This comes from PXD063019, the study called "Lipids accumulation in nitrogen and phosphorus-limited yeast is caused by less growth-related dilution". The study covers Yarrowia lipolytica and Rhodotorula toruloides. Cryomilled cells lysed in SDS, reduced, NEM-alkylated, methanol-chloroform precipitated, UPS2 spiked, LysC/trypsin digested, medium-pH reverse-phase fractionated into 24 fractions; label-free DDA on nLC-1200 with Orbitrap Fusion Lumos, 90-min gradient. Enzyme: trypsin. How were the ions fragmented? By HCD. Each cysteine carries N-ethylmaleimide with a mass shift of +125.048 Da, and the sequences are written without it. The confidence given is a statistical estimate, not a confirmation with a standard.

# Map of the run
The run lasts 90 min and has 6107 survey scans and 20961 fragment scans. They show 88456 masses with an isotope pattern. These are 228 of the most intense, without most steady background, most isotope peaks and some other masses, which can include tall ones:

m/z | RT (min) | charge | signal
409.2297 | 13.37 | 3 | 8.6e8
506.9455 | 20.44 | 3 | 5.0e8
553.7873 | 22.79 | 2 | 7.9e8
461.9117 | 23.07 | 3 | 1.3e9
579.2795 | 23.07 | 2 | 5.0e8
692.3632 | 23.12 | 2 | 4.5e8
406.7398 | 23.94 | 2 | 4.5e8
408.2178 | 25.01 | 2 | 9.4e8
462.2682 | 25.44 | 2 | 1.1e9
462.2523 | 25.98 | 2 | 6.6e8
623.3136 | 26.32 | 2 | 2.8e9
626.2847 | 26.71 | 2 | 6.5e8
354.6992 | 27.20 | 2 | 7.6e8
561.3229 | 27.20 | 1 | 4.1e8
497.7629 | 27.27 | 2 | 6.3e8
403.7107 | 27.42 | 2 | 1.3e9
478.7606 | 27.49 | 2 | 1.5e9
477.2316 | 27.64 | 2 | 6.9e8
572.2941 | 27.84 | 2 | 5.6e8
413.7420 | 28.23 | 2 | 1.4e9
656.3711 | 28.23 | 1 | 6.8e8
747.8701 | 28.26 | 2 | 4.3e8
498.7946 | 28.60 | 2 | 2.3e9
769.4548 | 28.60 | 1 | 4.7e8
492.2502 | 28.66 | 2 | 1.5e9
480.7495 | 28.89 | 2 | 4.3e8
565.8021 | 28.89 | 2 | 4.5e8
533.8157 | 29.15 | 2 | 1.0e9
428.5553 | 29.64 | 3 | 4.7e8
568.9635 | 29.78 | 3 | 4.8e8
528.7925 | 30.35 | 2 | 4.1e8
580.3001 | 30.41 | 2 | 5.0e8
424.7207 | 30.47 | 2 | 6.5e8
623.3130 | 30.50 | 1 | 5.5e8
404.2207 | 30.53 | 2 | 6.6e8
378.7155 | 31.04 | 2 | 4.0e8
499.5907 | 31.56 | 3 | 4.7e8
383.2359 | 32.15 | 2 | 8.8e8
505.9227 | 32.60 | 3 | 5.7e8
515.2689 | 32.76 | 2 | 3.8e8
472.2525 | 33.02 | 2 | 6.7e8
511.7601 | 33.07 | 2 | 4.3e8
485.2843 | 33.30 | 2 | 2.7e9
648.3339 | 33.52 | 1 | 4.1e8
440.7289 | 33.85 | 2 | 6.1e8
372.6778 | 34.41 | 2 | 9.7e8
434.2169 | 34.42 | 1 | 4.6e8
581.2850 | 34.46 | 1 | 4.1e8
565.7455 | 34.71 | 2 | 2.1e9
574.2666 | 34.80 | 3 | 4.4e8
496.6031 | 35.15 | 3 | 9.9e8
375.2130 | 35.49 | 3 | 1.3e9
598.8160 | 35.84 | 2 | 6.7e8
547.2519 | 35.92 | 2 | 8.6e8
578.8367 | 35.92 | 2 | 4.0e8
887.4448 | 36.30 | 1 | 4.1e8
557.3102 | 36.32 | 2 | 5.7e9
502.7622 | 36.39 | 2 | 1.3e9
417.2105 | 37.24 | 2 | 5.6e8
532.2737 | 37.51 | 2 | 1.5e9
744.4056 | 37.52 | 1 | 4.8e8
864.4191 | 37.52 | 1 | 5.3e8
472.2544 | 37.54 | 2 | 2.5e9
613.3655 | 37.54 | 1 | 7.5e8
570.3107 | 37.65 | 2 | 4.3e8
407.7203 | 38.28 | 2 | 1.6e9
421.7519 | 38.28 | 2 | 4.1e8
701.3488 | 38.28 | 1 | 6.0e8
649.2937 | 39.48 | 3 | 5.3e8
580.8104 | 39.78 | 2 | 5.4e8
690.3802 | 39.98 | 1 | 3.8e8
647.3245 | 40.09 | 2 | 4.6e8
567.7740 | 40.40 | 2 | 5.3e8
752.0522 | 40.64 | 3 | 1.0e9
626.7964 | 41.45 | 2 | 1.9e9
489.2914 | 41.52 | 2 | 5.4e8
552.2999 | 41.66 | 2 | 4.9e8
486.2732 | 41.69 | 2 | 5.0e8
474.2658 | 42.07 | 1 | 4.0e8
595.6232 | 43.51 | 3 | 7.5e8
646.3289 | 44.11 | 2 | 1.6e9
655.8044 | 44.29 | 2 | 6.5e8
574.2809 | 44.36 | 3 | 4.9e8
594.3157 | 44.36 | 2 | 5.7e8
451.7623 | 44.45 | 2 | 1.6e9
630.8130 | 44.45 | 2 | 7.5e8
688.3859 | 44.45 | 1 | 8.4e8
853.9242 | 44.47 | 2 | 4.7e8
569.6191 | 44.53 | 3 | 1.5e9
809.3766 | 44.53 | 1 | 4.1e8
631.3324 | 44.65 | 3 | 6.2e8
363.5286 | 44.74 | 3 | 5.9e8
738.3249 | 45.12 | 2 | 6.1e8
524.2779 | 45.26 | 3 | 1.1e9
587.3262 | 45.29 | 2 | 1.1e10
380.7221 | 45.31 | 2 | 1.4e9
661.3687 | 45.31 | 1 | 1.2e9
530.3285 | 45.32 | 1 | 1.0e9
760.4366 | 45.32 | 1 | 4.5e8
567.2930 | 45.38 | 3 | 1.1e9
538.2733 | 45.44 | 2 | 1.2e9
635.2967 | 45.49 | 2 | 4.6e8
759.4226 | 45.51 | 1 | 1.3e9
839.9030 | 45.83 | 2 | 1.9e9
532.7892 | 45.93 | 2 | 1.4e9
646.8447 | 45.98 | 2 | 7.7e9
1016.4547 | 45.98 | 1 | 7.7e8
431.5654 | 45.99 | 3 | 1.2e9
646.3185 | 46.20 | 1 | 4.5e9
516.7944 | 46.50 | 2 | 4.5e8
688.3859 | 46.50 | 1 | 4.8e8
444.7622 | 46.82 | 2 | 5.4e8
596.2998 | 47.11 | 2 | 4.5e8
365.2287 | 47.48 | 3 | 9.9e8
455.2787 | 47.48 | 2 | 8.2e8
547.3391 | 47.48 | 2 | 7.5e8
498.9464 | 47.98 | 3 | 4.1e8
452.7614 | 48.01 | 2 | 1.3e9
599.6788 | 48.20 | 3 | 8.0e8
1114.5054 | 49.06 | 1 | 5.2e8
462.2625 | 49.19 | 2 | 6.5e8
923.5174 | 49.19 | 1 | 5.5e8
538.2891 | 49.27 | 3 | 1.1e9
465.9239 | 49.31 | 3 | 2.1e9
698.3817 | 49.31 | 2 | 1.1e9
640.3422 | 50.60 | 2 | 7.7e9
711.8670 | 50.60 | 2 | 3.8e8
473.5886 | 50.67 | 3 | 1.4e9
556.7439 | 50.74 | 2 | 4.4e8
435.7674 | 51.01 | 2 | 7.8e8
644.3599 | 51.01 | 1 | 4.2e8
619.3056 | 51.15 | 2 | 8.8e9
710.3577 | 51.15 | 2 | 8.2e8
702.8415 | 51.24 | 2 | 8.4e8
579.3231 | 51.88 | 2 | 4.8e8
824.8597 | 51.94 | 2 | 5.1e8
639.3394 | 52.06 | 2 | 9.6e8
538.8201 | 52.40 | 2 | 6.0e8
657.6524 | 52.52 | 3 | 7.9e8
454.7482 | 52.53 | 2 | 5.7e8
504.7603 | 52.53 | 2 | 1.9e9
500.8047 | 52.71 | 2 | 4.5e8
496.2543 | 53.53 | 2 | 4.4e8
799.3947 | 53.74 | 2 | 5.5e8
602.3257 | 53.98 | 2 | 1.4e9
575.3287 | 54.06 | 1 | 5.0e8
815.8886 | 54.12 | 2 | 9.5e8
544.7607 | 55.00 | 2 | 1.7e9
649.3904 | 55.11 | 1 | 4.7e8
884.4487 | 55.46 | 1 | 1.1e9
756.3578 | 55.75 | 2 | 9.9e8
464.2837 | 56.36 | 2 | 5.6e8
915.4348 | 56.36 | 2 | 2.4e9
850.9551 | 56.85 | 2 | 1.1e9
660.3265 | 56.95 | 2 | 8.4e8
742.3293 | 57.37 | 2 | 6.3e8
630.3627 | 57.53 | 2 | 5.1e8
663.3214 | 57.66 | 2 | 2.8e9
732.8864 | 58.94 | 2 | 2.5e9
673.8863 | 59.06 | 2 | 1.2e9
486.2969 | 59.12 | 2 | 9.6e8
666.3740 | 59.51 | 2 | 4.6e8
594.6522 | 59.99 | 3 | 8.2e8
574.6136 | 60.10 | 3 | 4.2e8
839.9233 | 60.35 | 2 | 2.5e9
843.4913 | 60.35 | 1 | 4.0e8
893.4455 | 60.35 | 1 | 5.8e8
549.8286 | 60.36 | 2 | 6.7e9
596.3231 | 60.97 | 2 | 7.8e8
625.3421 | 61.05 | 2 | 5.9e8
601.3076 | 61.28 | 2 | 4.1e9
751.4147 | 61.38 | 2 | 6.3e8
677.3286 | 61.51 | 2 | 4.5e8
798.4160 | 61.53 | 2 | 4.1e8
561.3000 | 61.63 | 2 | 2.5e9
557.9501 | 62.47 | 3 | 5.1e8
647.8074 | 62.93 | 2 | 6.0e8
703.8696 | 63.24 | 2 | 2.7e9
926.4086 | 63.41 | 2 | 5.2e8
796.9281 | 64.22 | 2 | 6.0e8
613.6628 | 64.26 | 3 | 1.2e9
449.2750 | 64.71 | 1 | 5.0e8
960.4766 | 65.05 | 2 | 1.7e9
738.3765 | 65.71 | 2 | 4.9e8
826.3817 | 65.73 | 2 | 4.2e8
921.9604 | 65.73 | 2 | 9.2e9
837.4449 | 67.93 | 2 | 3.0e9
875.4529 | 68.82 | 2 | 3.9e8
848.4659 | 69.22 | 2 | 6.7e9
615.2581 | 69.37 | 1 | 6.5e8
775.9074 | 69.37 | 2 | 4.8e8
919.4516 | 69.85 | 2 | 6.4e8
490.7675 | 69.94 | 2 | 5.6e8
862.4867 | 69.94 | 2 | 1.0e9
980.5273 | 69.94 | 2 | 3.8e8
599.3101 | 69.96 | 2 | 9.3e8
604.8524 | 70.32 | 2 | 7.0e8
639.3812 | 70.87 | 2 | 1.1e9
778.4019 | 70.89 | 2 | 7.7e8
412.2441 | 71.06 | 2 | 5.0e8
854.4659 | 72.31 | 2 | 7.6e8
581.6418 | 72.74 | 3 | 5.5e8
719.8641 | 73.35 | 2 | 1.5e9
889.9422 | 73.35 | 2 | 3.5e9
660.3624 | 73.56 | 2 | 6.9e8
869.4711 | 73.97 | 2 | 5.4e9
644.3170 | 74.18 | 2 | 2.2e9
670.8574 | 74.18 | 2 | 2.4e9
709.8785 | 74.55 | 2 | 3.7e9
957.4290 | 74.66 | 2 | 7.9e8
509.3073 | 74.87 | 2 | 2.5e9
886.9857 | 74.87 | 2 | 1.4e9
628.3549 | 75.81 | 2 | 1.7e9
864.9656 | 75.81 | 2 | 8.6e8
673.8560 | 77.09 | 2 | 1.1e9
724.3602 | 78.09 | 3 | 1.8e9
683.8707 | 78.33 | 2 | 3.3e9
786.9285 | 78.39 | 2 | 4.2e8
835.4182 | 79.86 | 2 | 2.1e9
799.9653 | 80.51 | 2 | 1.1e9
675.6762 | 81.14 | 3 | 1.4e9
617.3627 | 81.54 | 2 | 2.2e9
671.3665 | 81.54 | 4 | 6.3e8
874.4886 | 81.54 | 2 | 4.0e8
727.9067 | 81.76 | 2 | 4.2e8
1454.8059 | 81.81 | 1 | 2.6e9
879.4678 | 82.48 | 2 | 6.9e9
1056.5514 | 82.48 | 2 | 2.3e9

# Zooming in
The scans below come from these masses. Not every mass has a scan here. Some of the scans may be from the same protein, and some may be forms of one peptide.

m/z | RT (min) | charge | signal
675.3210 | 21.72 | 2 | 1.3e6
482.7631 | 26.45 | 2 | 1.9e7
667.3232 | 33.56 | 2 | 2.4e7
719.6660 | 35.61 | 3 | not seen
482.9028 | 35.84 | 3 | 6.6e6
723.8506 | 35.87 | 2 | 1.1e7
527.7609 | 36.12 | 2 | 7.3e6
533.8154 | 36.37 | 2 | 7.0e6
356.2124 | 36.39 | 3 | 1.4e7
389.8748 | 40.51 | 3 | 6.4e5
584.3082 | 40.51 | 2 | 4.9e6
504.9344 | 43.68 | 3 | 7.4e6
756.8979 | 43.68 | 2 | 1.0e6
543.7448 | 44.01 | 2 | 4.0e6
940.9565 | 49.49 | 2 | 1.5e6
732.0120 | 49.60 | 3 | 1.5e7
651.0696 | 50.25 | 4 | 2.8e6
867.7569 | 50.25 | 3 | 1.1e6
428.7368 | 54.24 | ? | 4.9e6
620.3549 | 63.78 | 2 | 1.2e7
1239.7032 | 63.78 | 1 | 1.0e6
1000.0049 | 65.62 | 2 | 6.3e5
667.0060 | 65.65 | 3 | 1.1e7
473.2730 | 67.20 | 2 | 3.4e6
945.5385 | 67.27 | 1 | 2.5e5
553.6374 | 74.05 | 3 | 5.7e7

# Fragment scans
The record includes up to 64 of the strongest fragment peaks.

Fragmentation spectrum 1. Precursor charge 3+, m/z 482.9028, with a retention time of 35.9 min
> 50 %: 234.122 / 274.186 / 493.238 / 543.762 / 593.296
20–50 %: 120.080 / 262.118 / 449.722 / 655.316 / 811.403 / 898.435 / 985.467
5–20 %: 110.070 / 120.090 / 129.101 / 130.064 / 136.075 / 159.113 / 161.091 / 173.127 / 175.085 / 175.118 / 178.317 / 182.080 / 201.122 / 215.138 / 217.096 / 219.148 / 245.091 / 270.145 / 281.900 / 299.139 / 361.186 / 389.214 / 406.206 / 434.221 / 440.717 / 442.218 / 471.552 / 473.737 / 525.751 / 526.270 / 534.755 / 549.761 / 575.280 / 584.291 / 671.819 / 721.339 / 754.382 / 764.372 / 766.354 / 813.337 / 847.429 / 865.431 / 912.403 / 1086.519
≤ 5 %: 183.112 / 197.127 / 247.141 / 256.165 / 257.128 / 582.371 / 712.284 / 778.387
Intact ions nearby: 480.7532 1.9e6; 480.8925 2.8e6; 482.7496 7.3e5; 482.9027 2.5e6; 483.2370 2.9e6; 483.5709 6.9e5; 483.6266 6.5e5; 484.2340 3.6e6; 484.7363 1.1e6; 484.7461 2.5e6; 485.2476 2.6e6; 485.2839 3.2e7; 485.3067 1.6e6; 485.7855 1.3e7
Explained peaks: y1 +R (175.118), y2 +V (274.186), y3 +D (389.214), y4 +H (526.270), y5 +E (655.316), y6 +V (754.382), y7 +G (811.403), y7^2+ (406.206), y8 +S (898.435), y8^2+ (449.722), y9 +S (985.467), y9^2+ (493.238), y10 +T (1086.519), y10^2+ (543.762), y11^2+ +V (593.296), b2 +NF (262.118), b3 +V (361.186), y8-18^2+ (440.717), y10-18^2+ (534.755), y11-18^2+ (584.291), b2-17 (245.091), a2 (234.122), int(VT-28) (173.127), int(VT-18) (183.112), int(VT) (201.122), int(FV-28) (219.148), int(FV) (247.141), immonium H (110.070), immonium F (120.080)
Top candidate: NFVTSSGVEHDVR (confident, 99%)

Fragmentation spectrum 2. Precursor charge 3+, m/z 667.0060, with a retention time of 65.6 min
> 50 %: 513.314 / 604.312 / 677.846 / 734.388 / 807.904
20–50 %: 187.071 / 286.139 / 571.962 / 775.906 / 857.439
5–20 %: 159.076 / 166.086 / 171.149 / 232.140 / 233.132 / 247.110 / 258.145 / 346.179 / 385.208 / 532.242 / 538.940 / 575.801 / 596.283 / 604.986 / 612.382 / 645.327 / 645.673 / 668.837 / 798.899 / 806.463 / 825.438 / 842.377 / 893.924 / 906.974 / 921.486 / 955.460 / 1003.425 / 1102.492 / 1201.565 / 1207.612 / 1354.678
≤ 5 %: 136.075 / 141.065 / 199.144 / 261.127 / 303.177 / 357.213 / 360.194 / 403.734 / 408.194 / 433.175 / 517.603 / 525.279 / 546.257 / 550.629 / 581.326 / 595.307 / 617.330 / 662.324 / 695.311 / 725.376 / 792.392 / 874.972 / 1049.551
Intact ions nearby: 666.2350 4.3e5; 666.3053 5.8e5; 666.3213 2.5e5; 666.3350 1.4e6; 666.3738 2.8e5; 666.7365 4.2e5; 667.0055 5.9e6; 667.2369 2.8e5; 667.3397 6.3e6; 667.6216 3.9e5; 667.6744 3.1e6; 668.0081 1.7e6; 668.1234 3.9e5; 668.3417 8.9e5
Explained peaks: y2 +GR (232.140), y3 +A (303.177), y5 +PL (513.314), y6 +V (612.382), y8 +GH (806.463), y8^2+ (403.734), y9 +D (921.486), y10 +Q (1049.551), y10^2+ (525.279), y11^2+ +T (575.801), y12 +G (1207.612), y12^2+ (604.312), y13 +F (1354.678), y13^2+ (677.846), y14^2+ +I (734.388), y15^2+ +M(ox) (807.904), y16^2+ +V (857.439), y16^3+ (571.962), y17^2+ +V (906.974), y17^3+ (604.986), b2 +GE (187.071), b3 +V (286.139), b4 +V (385.208), b5 +M(ox) (532.242), b6 +I (645.327), b7 +F (792.392), y12-18^2+ (595.307), y13-18^2+ (668.837), y14-18^2+ (725.376), y15-64^2+ (775.906), y15-18^2+ (798.899), y16-64^2+ (825.438), y17-64^2+ (874.972), b6-64 (581.326), a2 (159.076), a3 (258.145), a4 (357.213), a6 (617.330), precursor-64^3+ (645.673), int(VV-28) (171.149), int(VV) (199.144), int(M(ox)I-28) (233.132), int(VM(ox)) (247.110), int(M(ox)I) (261.127), int(VVM(ox)) (346.179), int(VM(ox)I) (360.194), int(M(ox)IF) (408.194)
Top candidate: GEVVM(ox)IFGTQDGHVPLAGR (confident, 99%)

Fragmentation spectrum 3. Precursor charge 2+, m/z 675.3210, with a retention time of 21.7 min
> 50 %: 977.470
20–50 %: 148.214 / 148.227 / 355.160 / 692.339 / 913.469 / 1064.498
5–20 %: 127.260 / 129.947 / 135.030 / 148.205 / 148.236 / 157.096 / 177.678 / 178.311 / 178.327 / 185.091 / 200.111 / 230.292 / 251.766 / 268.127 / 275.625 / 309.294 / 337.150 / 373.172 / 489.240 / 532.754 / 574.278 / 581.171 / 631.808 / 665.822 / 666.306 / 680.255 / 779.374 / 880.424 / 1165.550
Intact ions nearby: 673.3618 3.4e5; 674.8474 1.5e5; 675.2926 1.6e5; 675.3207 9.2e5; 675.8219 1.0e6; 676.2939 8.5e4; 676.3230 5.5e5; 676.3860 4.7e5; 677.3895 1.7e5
Explained peaks: y6 (692.339), y7 +S (779.374), y8 +T (880.424), y9 +P (977.470), y9^2+ (489.240), y10 +S (1064.498), y10^2+ (532.754), y11 +T (1165.550), y12^2+ +P (631.808), b2 +SP (185.091), b4 +TS (373.172), y9-64 (913.469), y11-18^2+ (574.278), b3-18 (268.127), b4-18 (355.160), a2 (157.096), precursor-18^2+ (666.306)
Top candidate: SPTSPTSPSSM(ox)VR (confident, 99%)

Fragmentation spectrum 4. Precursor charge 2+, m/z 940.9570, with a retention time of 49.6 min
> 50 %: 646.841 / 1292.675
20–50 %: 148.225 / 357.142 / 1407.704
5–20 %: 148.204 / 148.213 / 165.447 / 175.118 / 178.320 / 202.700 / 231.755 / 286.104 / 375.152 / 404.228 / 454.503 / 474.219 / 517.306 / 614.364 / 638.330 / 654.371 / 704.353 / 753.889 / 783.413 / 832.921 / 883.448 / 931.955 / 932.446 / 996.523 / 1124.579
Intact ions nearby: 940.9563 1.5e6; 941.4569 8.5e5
Explained peaks: y1 +R (175.118), y3 +TQ (404.228), y4 +L (517.306), y5 +H (654.371), y6 +E (783.413), y8 +NV (996.523), y9 +Q (1124.579), y11 +PA (1292.675), y11^2+ (646.841), y12 +D (1407.704), y12^2+ (704.353), y13^2+ +V (753.889), y15^2+ +SA (832.921), y16^2+ +T (883.448), b4 (375.152), b5 +V (474.219), y11-17^2+ (638.330), b3-18 (286.104), b4-18 (357.142), precursor-18^2+ (931.955), precursor-17^2+ (932.446)
Top candidate: DTSAVDPAQNVEHLTQR (confident, 99%)

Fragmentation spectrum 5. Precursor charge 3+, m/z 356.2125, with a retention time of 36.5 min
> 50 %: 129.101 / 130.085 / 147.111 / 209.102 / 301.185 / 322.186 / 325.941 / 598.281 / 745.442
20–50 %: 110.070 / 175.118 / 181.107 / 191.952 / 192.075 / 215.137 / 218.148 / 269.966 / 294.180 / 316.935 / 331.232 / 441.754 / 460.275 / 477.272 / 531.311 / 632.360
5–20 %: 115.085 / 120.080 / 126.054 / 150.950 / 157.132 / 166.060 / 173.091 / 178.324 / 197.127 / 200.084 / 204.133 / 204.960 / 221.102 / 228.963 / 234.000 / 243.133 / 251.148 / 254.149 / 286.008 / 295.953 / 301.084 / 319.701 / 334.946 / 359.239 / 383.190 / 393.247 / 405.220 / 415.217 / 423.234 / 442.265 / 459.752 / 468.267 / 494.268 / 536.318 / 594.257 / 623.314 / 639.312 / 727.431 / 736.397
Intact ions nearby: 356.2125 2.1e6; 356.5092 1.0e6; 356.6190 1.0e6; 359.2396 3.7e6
Explained peaks: y1 +K (147.111), y2 +A (218.148), y3 +L (331.232), y4 +E (460.275), y5 +A (531.311), y6 +T (632.360), y7 +L (745.442), y8^2+ +H (441.754), y9^2+ +A (477.272), b3 +IAH (322.186), b5 +LT (536.318), b7 +AE (736.397), y1-18 (129.101), y1-17 (130.085), y4-18 (442.265), y7-18 (727.431), y9-18^2+ (468.267), a2 (157.132), int(LTAE) (415.217), int(AHLT) (423.234), immonium H (110.070)
Top candidate: IAHLTAELAK (confident, 99%)

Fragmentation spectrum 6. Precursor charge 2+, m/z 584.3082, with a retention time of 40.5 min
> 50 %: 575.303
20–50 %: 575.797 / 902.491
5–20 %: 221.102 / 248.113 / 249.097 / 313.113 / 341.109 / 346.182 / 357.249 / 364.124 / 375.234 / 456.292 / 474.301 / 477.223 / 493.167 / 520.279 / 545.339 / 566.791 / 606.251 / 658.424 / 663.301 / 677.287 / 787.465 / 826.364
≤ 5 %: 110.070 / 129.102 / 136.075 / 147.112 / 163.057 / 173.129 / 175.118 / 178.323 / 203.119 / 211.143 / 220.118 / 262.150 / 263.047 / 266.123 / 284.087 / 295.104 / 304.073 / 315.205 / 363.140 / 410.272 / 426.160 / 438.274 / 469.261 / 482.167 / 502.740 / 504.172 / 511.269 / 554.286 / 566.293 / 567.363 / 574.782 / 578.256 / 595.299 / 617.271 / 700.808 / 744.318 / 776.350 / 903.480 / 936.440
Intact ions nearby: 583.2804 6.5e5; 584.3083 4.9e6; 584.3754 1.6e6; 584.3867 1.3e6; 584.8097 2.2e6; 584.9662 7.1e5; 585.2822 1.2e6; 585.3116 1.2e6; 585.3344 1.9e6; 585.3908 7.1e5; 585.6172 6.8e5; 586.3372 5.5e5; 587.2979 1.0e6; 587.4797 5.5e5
Explained peaks: y1 +R (175.118), y2 +S (262.150), y3 +L (375.234), y4 +V (474.301), y5 +A (545.339), y6 +L (658.424), y7 +E (787.465), y8 +D (902.491), y9^2+ +H (520.279), b2 +QH (266.123), y4-18 (456.292), y9-18^2+ (511.269), b2-18 (248.113), b2-17 (249.097), b3-18 (363.140), b3-17 (364.124), b4-17 (493.167), b5-17 (606.251), b6-17 (677.287), b7-17 (776.350), precursor-18^2+ (575.303), precursor-17^2+ (575.797), immonium H (110.070)
Top candidate: QHDELAVLSR (confident, 99%)

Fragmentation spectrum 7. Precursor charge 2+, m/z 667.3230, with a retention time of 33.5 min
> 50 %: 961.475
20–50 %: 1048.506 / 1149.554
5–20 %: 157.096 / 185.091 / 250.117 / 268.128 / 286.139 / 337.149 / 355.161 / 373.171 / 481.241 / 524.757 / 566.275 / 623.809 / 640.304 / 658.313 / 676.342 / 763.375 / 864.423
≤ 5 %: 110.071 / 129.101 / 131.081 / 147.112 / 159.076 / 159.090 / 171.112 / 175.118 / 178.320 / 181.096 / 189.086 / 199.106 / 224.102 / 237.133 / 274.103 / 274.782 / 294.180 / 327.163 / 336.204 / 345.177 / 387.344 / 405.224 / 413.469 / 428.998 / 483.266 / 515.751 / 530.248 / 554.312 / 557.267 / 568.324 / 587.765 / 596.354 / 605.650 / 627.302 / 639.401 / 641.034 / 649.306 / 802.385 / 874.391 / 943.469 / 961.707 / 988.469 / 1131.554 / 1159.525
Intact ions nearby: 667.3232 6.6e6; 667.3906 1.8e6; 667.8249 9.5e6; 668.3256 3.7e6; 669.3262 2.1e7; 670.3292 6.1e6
Relative to scan 3, this peptide measures about 16.00 Da lighter. Recurring here: scan 3's b2 and b4. Shifted by that mass, divided by the ion's charge: that scan's y6 to 676.342, y7 to 763.375, y8 to 864.423, y9 to 961.475, y9^2+ to 481.241.
Explained peaks: y1 +R (175.118), y3 +MV (405.224), y6 +PSS (676.342), y7 +S (763.375), y8 +T (864.423), y9 +P (961.475), y9^2+ (481.241), y10 +S (1048.506), y10^2+ (524.757), y11 +T (1149.554), y12^2+ +P (623.809), b2 +SP (185.091), b3 +T (286.139), b4 +S (373.171), b12 (1159.525), y9-18 (943.469), y10-18^2+ (515.751), y11-18^2+ (566.275), b3-18 (268.128), b4-18 (355.161), a2 (157.096), a4 (345.177), int(PT-28) (171.112), int(PT-18) (181.096), int(TS) (189.086), int(PT) (199.106)
Top candidate: SPTSPTSPSSMVR (confident, 99%)

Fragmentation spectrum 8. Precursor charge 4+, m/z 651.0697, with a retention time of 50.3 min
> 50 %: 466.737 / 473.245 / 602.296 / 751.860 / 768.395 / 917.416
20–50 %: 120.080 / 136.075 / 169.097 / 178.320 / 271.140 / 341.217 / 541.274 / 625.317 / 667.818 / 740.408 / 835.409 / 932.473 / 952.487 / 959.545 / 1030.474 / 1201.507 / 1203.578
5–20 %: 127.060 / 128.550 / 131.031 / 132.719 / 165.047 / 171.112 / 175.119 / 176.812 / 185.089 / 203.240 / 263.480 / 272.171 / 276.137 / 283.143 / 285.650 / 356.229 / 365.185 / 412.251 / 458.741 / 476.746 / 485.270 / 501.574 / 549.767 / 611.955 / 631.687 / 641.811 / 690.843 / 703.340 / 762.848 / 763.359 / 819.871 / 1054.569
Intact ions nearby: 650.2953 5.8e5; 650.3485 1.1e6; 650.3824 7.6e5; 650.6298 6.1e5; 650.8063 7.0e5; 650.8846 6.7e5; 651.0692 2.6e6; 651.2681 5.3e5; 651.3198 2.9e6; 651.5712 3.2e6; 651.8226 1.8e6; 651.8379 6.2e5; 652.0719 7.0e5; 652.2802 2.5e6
Explained peaks: y1 +R (175.119), y7 (835.409), y8 +P (932.473), y8^2+ (466.737), y11 +PSS (1203.578), y11^2+ (602.296), y12^2+ +M (667.818), y13^2+ +A (703.340), y14^2+ +P (751.860), y14^3+ (501.574), y17^3+ +PSF (611.955), b5 (473.245), b6^2+ +P (285.650), b8 +PT (768.395), b10 +PS (952.487), b10^2+ (476.746), b11-18^2+ (541.274), b13-18^2+ (625.317), b14-18^2+ (690.843), a8 (740.408), int(AP) (169.097), immonium F (120.080)
Top candidate: RTGSAPPTPSFPAMPSSPPSPQHNR (probable, 90%)

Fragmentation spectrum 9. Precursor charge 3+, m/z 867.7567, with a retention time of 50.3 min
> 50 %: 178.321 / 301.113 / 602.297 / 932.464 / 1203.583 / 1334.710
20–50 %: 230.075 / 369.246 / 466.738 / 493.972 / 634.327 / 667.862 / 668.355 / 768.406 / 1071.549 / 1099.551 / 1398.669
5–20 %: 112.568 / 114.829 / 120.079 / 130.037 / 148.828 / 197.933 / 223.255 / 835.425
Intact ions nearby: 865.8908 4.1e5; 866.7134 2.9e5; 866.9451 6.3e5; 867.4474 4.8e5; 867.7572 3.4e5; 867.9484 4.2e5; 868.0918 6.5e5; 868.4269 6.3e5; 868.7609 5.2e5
Same neutral mass as scan 8, at another charge and at about the same time. Shared peaks include that scan's b8, y7, y8, y8^2+, y11 and y11^2+.
Explained peaks: y7 (835.425), y8 +P (932.464), y8^2+ (466.738), y11 +PSS (1203.583), y11^2+ (602.297), b8 (768.406), b11 +PSF (1099.551), b13^2+ +PA (634.327), b14 +M (1398.669), immonium F (120.079)
Top candidate: RTGSAPPTPSFPAMPSSPPSPQHNR (probable, 90%)

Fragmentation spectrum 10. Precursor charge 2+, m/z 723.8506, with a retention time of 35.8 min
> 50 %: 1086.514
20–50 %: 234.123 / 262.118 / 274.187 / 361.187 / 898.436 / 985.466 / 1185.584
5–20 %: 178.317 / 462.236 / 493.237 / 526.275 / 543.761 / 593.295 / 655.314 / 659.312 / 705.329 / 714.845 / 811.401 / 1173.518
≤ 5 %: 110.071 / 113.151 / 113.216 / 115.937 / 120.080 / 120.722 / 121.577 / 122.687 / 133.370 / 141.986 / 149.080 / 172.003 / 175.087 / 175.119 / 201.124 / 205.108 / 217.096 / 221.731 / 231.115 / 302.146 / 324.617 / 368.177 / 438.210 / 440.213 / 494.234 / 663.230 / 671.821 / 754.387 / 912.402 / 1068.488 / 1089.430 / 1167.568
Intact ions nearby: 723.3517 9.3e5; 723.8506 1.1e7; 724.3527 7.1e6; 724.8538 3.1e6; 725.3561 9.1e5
Same neutral mass as scan 1, in a different charge state and at about the same time. The peaks in common include scan 1's y6, y7, y8, y9, y9^2+, y10, y10^2+ and y11^2+.
Explained peaks: y1 +R (175.119), y2 +V (274.187), y4 +HD (526.275), y5 +E (655.314), y6 +V (754.387), y7 +G (811.401), y8 +S (898.436), y9 +S (985.466), y9^2+ (493.237), y10 +T (1086.514), y10^2+ (543.761), y11 +V (1185.584), y11^2+ (593.295), b2 +NF (262.118), b3 +V (361.187), b4 +T (462.236), b11 (1173.518), y11-18 (1167.568), a2 (234.123), precursor-18^2+ (714.845), int(VT) (201.124), immonium H (110.071), immonium F (120.080)
Top candidate: NFVTSSGVEHDVR (confident, 99%)

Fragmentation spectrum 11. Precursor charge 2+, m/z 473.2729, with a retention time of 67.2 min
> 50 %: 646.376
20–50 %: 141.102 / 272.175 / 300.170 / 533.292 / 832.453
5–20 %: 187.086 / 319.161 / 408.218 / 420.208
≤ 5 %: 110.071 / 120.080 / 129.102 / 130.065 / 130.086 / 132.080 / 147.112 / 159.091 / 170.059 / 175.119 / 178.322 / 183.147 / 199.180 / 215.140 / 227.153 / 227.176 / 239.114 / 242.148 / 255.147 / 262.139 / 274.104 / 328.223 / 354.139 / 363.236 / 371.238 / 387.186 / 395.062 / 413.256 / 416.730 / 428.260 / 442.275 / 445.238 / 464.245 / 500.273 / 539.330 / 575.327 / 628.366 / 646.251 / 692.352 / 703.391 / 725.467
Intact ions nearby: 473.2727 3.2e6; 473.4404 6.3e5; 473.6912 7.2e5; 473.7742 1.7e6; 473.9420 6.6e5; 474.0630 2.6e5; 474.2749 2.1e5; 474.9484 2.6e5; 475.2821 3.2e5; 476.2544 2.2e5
Explained peaks: y1 +K (147.112), y2 +D (262.139), y3 +G (319.161), y4 +T (420.208), y5 +L (533.292), y6 +I (646.376), y7 +W (832.453), y7^2+ (416.730), b2 +LW (300.170), b3 +I (413.256), y1-18 (129.102), y1-17 (130.086), y6-18 (628.366), y7-17^2+ (408.218), a2 (272.175), int(IL-28) (199.180), int(LT) (215.140), int(IL) (227.176), int(TGD) (274.104), int(ILT) (328.223), int(LTGD) (387.186), immonium W (159.091)
Top candidate: LWILTGDK (confident, 99%)

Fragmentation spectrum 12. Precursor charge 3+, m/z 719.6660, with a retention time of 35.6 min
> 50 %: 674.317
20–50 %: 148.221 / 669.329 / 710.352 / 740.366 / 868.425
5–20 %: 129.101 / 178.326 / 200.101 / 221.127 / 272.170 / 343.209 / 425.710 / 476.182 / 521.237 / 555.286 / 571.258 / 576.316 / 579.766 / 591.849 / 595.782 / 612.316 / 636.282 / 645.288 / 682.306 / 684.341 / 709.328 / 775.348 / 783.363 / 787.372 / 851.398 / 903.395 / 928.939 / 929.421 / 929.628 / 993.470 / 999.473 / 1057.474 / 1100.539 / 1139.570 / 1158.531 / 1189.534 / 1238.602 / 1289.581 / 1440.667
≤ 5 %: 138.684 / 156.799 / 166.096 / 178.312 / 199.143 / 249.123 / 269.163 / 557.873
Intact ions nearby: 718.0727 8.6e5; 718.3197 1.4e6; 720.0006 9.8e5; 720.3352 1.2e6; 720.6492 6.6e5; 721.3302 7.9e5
Explained peaks: y2 +PR (272.170), y3 +A (343.209), y5 +PD (555.286), y6 +G (612.316), y7 +G (669.329), y8 +A (740.366), y9 +Q (868.425), y10 +M (999.473), y18^2+ (928.939), y19^2+ +E (993.470), b7 (775.348), b9 +PG (929.421), b10 +Q (1057.474), b11 +T (1158.531), b11^2+ (579.766), b12 +M (1289.581), b12^2+ (645.288), b13^2+ +Q (709.328), y9-17 (851.398), y9-18^2+ (425.710), b11-17^2+ (571.258), b12-18^2+ (636.282), int(QA) (200.101)
Top candidate: GNENGRFPGQTMQAGGPDAPR (confident, 99%)

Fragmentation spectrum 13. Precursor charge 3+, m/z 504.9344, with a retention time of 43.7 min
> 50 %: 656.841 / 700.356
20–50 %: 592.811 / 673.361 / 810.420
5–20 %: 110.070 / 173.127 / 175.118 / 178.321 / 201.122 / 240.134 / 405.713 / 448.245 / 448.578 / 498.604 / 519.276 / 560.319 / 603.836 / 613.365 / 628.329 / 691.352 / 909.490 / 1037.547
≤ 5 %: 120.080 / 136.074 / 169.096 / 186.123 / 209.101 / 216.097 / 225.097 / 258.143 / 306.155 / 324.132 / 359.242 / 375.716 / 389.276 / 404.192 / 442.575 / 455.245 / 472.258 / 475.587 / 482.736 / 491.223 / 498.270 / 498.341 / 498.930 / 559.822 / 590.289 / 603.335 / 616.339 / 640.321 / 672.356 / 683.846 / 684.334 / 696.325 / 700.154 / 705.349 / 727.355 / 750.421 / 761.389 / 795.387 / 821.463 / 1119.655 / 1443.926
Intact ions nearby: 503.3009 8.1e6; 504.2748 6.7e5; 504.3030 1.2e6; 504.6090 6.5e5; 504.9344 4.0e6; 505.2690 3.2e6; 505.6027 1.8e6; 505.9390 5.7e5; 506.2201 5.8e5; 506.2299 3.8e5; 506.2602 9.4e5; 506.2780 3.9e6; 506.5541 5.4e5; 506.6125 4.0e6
Explained peaks: y1 +R (175.118), y3 +AI (359.242), y6 +AGE (616.339), y7 +G (673.361), y8 +H (810.420), y8^2+ (405.713), y9 +V (909.490), y9^2+ (455.245), y11 +GA (1037.547), y11^2+ (519.276), y12^2+ +F (592.811), y13^2+ +A (628.329), y14^2+ +G (656.841), y15^2+ +S (700.356), b2 +IS (201.122), b3 +G (258.143), y15-18^2+ (691.352), b3-18 (240.134), a2 (173.127), precursor-18^3+ (498.930), int(SGA) (216.097), immonium H (110.070), immonium F (120.080)
Top candidate: ISGAFGAVHGAGEAIR (confident, 99%)

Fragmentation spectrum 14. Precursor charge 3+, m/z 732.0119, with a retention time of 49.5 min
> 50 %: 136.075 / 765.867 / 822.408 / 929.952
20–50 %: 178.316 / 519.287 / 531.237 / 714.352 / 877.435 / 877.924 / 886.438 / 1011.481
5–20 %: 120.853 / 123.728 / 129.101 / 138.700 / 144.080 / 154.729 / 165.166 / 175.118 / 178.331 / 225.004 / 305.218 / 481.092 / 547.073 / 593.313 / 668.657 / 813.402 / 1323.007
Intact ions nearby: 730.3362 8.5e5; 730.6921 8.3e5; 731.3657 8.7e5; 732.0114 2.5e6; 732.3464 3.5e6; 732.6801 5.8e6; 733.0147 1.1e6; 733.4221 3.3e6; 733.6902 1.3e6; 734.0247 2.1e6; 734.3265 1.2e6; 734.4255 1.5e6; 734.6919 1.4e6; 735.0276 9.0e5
Explained peaks: y10^2+ (593.313), y13^2+ +TED (765.867), y14^2+ +L (822.408), y15^2+ +Q (886.438), y16^2+ +S (929.952), y17^2+ +Y (1011.481), y1-18 (129.101), y14-18^2+ (813.402), y15-18^2+ (877.435), y15-17^2+ (877.924), immonium Y (136.075)
Top candidate: GDYSQLTEDSIRNPVQEDK (probable, 90%)

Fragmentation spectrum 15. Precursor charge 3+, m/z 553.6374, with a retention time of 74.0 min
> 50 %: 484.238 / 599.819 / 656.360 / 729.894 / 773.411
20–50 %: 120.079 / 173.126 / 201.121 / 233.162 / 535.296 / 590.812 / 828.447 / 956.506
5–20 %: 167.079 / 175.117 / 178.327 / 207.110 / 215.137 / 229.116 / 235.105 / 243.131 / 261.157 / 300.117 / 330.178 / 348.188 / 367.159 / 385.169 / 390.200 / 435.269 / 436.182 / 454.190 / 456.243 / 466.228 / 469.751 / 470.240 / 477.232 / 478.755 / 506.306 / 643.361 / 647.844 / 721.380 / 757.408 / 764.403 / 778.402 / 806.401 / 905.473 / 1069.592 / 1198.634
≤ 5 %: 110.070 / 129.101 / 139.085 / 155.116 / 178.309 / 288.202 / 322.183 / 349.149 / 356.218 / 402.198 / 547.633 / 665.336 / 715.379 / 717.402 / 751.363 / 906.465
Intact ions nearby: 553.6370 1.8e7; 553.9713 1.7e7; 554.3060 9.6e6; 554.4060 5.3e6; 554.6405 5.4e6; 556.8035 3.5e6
Explained peaks: y1 +R (175.117), y2 +I (288.202), y3 +F (435.269), y4 +A (506.306), y5 +H (643.361), y5^2+ (322.183), y6 +N (757.408), y7 +A (828.447), y8 +Q (956.506), y8^2+ (478.755), y9 +L (1069.592), y9^2+ (535.296), y10 +E (1198.634), y10^2+ (599.819), y11^2+ +L (656.360), y12^2+ +F (729.894), y13^2+ +S (773.411), b2 +LS (201.121), b3 +F (348.188), y8-17^2+ (470.240), y10-18^2+ (590.812), y11-17^2+ (647.844), y12-17^2+ (721.380), y13-18^2+ (764.403), b3-18 (330.178), a2 (173.126), precursor-18^3+ (547.633), int(SF-28) (207.110), int(LE-28) (215.137), int(FL-28) (233.162), int(SF) (235.105), int(LE) (243.131), int(FL) (261.157), int(LEL) (356.218), int(FLE) (390.200), int(SFLE) (477.232), immonium H (110.070), immonium F (120.079)
Top candidate: LSFLELQANHAFIR (confident, 99%)

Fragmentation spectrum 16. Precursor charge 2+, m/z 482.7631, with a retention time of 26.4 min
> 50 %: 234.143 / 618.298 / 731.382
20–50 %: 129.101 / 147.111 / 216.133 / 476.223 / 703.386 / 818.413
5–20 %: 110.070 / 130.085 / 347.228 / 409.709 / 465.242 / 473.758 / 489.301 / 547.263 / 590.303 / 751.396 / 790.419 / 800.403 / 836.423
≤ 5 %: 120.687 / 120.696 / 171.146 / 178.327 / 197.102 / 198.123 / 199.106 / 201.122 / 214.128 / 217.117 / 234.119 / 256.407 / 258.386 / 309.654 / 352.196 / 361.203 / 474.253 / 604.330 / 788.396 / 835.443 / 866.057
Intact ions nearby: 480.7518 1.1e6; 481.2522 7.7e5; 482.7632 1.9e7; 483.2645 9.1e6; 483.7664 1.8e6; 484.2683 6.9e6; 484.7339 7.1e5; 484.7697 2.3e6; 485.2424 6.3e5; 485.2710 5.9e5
Explained peaks: y1 +K (147.111), y2 +S (234.143), y3 +I (347.228), y5 +AA (489.301), y6 +D (604.330), y7 +F (751.396), b2 +GR (214.128), b3 +F (361.203), b4 +D (476.223), b5 +A (547.263), b6 +A (618.298), b6^2+ (309.654), b7 +I (731.382), b8 +S (818.413), b8^2+ (409.709), y1-18 (129.101), y1-17 (130.085), y2-18 (216.133), y2-17 (217.117), y4-17^2+ (201.122), b2-17 (197.102), b8-18 (800.403), a6 (590.303), a7 (703.386), a8 (790.419), precursor-18^2+ (473.758), precursor-17^2+ (474.253)
Top candidate: GRFDAAISK (confident, 99%)

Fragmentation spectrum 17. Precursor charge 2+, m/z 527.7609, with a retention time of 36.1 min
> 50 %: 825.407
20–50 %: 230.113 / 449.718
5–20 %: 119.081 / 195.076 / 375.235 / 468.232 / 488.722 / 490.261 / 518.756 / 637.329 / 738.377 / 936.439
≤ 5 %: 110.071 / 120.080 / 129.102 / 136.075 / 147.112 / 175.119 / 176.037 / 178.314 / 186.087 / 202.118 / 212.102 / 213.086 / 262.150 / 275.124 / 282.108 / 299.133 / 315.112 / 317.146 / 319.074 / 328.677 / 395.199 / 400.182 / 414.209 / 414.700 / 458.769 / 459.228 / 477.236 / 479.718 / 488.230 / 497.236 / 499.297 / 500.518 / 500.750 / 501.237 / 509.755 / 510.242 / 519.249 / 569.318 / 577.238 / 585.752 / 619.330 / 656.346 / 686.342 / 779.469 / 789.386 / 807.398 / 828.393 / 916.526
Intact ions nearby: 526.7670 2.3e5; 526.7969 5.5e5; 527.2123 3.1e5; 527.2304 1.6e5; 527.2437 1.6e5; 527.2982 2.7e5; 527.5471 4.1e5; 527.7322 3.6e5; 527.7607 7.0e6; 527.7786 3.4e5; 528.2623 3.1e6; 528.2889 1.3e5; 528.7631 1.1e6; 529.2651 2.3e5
Explained peaks: y1 +R (175.119), y3 +SL (375.235), y4 +D (490.261), y5 +F (637.329), y6 +T (738.377), y7 +S (825.407), y8^2+ +Q (477.236), b2 +TQ (230.113), b3 +S (317.146), y7-18 (807.398), y8-17 (936.439), y8-18^2+ (468.232), b2-18 (212.102), b2-17 (213.086), b3-18 (299.133), b4-18 (400.182), a2 (202.118), precursor-18^2+ (518.756), precursor-17^2+ (519.249), immonium F (120.080)
Top candidate: TQSTFDSLR (confident, 99%)

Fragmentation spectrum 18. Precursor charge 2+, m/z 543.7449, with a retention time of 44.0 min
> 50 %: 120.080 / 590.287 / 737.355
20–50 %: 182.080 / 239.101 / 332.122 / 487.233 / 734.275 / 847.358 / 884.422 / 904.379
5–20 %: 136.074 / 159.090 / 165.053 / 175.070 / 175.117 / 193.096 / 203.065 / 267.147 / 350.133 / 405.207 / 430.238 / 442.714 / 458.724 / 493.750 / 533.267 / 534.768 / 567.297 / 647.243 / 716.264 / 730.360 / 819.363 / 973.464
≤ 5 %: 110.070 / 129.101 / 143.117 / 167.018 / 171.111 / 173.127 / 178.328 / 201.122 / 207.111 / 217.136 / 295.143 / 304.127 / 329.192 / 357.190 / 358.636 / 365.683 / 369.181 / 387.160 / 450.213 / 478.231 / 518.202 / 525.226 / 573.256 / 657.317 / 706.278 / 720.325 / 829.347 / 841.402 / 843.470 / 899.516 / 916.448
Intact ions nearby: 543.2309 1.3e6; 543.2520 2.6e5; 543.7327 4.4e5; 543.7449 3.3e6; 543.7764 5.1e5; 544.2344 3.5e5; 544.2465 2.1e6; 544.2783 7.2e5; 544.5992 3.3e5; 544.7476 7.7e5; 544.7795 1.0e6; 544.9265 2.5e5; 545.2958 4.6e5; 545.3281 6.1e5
Explained peaks: y1 +R (175.117), y3 +TE (405.207), y4 +Q (533.267), y5 +G (590.287), y6 +F (737.355), y6^2+ (369.181), y7 +F (884.422), y7^2+ (442.714), b2 +DS (203.065), b3 +F (350.133), y5-17 (573.256), y6-17 (720.325), b3-18 (332.122), a2 (175.070), int(FF-28) (267.147), int(FF) (295.143), immonium F (120.080)
Top candidate: DSFFGQTER (confident, 99%)

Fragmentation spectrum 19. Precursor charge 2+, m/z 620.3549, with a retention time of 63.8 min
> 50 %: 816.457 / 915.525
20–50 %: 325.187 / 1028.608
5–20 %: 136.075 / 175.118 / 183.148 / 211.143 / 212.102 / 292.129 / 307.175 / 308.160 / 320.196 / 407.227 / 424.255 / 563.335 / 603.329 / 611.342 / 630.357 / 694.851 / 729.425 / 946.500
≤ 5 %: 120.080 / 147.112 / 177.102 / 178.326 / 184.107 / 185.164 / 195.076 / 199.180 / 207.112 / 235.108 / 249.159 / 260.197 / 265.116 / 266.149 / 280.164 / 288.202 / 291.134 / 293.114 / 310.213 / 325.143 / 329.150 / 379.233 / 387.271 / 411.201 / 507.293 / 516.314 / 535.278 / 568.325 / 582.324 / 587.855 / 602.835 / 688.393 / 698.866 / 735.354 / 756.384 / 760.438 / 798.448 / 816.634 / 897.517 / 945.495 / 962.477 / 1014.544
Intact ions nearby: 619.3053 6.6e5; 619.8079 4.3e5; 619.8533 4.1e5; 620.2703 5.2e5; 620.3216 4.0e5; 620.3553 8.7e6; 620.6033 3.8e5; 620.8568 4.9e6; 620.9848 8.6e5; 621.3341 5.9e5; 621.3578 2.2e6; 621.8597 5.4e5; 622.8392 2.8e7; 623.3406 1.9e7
Explained peaks: y1 +R (175.118), y2 +L (288.202), y3 +V (387.271), y4 +E (516.314), y5 +N (630.357), y6 +V (729.425), y7 +S (816.457), y8 +V (915.525), y9 +I (1028.608), y10^2+ +P (563.335), b2 +NP (212.102), b3 +I (325.187), b4 +V (424.255), y7-18 (798.448), y8-18 (897.517), b2-17 (195.076), b3-18 (307.175), b3-17 (308.160), b4-17 (407.227), a2 (184.107), int(PI-28) (183.148), int(PI) (211.143), int(PIV) (310.213)
Top candidate: NPIVSVNEVLR (confident, 99%)

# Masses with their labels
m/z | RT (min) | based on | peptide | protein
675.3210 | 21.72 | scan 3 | SPTSPTSPSSM(ox)VR | F-box domain-containing protein (A0A2S9ZYX9)
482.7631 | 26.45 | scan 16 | GRFDAAISK | RHTO0S01e10484g1_1 (A0A061AEH5)
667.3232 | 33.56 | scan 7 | SPTSPTSPSSMVR | F-box domain-containing protein (A0A2S9ZYX9)
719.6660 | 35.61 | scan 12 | GNENGRFPGQTMQAGGPDAPR | Exocyst complex component Sec8 (A0A0K3CDX6)
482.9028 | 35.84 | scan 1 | NFVTSSGVEHDVR | F-box domain-containing protein (A0A2S9ZYX9)
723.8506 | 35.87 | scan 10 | NFVTSSGVEHDVR | F-box domain-containing protein (A0A2S9ZYX9)
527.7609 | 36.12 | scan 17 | TQSTFDSLR | BY PROTMAP: gi|472587622|gb|EMS25118.1| kinesin family member 4/7/21/27 [Rhodosporidium toruloides NP11] gi|647398671|emb|CDR42794.1| RHTO0S07e04192g1_1 [Rhodosporidium toruloides] (A0A0K3CKY8)
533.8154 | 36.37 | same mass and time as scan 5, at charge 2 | IAHLTAELAK | BY PROTMAP: gi|472587622|gb|EMS25118.1| kinesin family member 4/7/21/27 [Rhodosporidium toruloides NP11] gi|647398671|emb|CDR42794.1| RHTO0S07e04192g1_1 [Rhodosporidium toruloides] (A0A0K3CKY8)
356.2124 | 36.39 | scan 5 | IAHLTAELAK | BY PROTMAP: gi|472587622|gb|EMS25118.1| kinesin family member 4/7/21/27 [Rhodosporidium toruloides NP11] gi|647398671|emb|CDR42794.1| RHTO0S07e04192g1_1 [Rhodosporidium toruloides] (A0A0K3CKY8)
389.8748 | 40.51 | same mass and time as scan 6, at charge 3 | QHDELAVLSR | BY PROTMAP: gi|472587622|gb|EMS25118.1| kinesin family member 4/7/21/27 [Rhodosporidium toruloides NP11] gi|647398671|emb|CDR42794.1| RHTO0S07e04192g1_1 [Rhodosporidium toruloides] (A0A0K3CKY8)
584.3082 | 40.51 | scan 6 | QHDELAVLSR | BY PROTMAP: gi|472587622|gb|EMS25118.1| kinesin family member 4/7/21/27 [Rhodosporidium toruloides NP11] gi|647398671|emb|CDR42794.1| RHTO0S07e04192g1_1 [Rhodosporidium toruloides] (A0A0K3CKY8)
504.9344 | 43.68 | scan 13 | ISGAFGAVHGAGEAIR | P-type phospholipid transporter (A0A0K3CL41)
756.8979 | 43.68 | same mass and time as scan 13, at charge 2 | ISGAFGAVHGAGEAIR | P-type phospholipid transporter (A0A0K3CL41)
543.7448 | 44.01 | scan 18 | DSFFGQTER | BY PROTMAP: gi|472587622|gb|EMS25118.1| kinesin family member 4/7/21/27 [Rhodosporidium toruloides NP11] gi|647398671|emb|CDR42794.1| RHTO0S07e04192g1_1 [Rhodosporidium toruloides] (A0A0K3CKY8)
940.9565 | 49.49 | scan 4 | DTSAVDPAQNVEHLTQR | P-type phospholipid transporter (A0A0K3CL41)
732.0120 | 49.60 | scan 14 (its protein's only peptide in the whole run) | GDYSQLTEDSIRNPVQEDK | Mediator of RNA polymerase II transcription subunit 17 (A0A0K3CJ87) (rests on one peptide)
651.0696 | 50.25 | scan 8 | RTGSAPPTPSFPAMPSSPPSPQHNR | BY PROTMAP: gi|472587622|gb|EMS25118.1| kinesin family member 4/7/21/27 [Rhodosporidium toruloides NP11] gi|647398671|emb|CDR42794.1| RHTO0S07e04192g1_1 [Rhodosporidium toruloides] (A0A0K3CKY8)
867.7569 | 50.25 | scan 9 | RTGSAPPTPSFPAMPSSPPSPQHNR | BY PROTMAP: gi|472587622|gb|EMS25118.1| kinesin family member 4/7/21/27 [Rhodosporidium toruloides NP11] gi|647398671|emb|CDR42794.1| RHTO0S07e04192g1_1 [Rhodosporidium toruloides] (A0A0K3CKY8)
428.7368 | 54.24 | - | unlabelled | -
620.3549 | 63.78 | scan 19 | NPIVSVNEVLR | Exocyst complex component Sec8 (A0A0K3CDX6)
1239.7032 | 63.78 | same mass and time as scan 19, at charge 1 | NPIVSVNEVLR | Exocyst complex component Sec8 (A0A0K3CDX6)
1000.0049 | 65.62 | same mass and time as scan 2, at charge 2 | GEVVM(ox)IFGTQDGHVPLAGR | RHTO0S01e10484g1_1 (A0A061AEH5)
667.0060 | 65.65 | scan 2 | GEVVM(ox)IFGTQDGHVPLAGR | RHTO0S01e10484g1_1 (A0A061AEH5)
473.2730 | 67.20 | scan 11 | LWILTGDK | P-type phospholipid transporter (A0A0K3CL41)
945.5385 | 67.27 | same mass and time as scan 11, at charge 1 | LWILTGDK | P-type phospholipid transporter (A0A0K3CL41)
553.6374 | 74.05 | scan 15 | LSFLELQANHAFIR | RHTO0S01e10484g1_1 (A0A061AEH5)

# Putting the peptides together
- Scans 1, 3, 7 and 10: 2 peptides of F-box domain-containing protein (AAT19DRAFT_10508, A0A2S9ZYX9). These scans cover residues 809-821 and 1552-1564 of its 3017 residues.
- Scans 2, 15 and 16: 3 peptides of RHTO0S01e10484g1_1 (RHTO0S_01e10484g, A0A061AEH5). These scans cover residues 177-195, 209-222 and 228-236 of its 269 residues.
- Scans 4, 11 and 13: 3 peptides of P-type phospholipid transporter (FGENESH: predicted gene_10.105, A0A0K3CL41). These scans cover residues 769-785, 1039-1046 and 1782-1797 of its 1858 residues.
- Scans 5, 6, 8, 9, 17 and 18: 5 peptides of BY PROTMAP: gi|472587622|gb|EMS25118.1| kinesin family member 4/7/21/27 [Rhodosporidium toruloides NP11] gi|647398671|emb|CDR42794.1| RHTO0S07e04192g1_1 [Rhodosporidium toruloides] (FGENESH: predicted gene_7.112, A0A0K3CKY8). These scans cover residues 276-300, 523-532, 1006-1014, 1095-1103 and 1164-1173 of its 2243 residues.
- Scans 12 and 19: 2 peptides of Exocyst complex component Sec8 (FGENESH: predicted gene_5.534, A0A0K3CDX6). These scans cover residues 62-82 and 839-849 of its 1472 residues.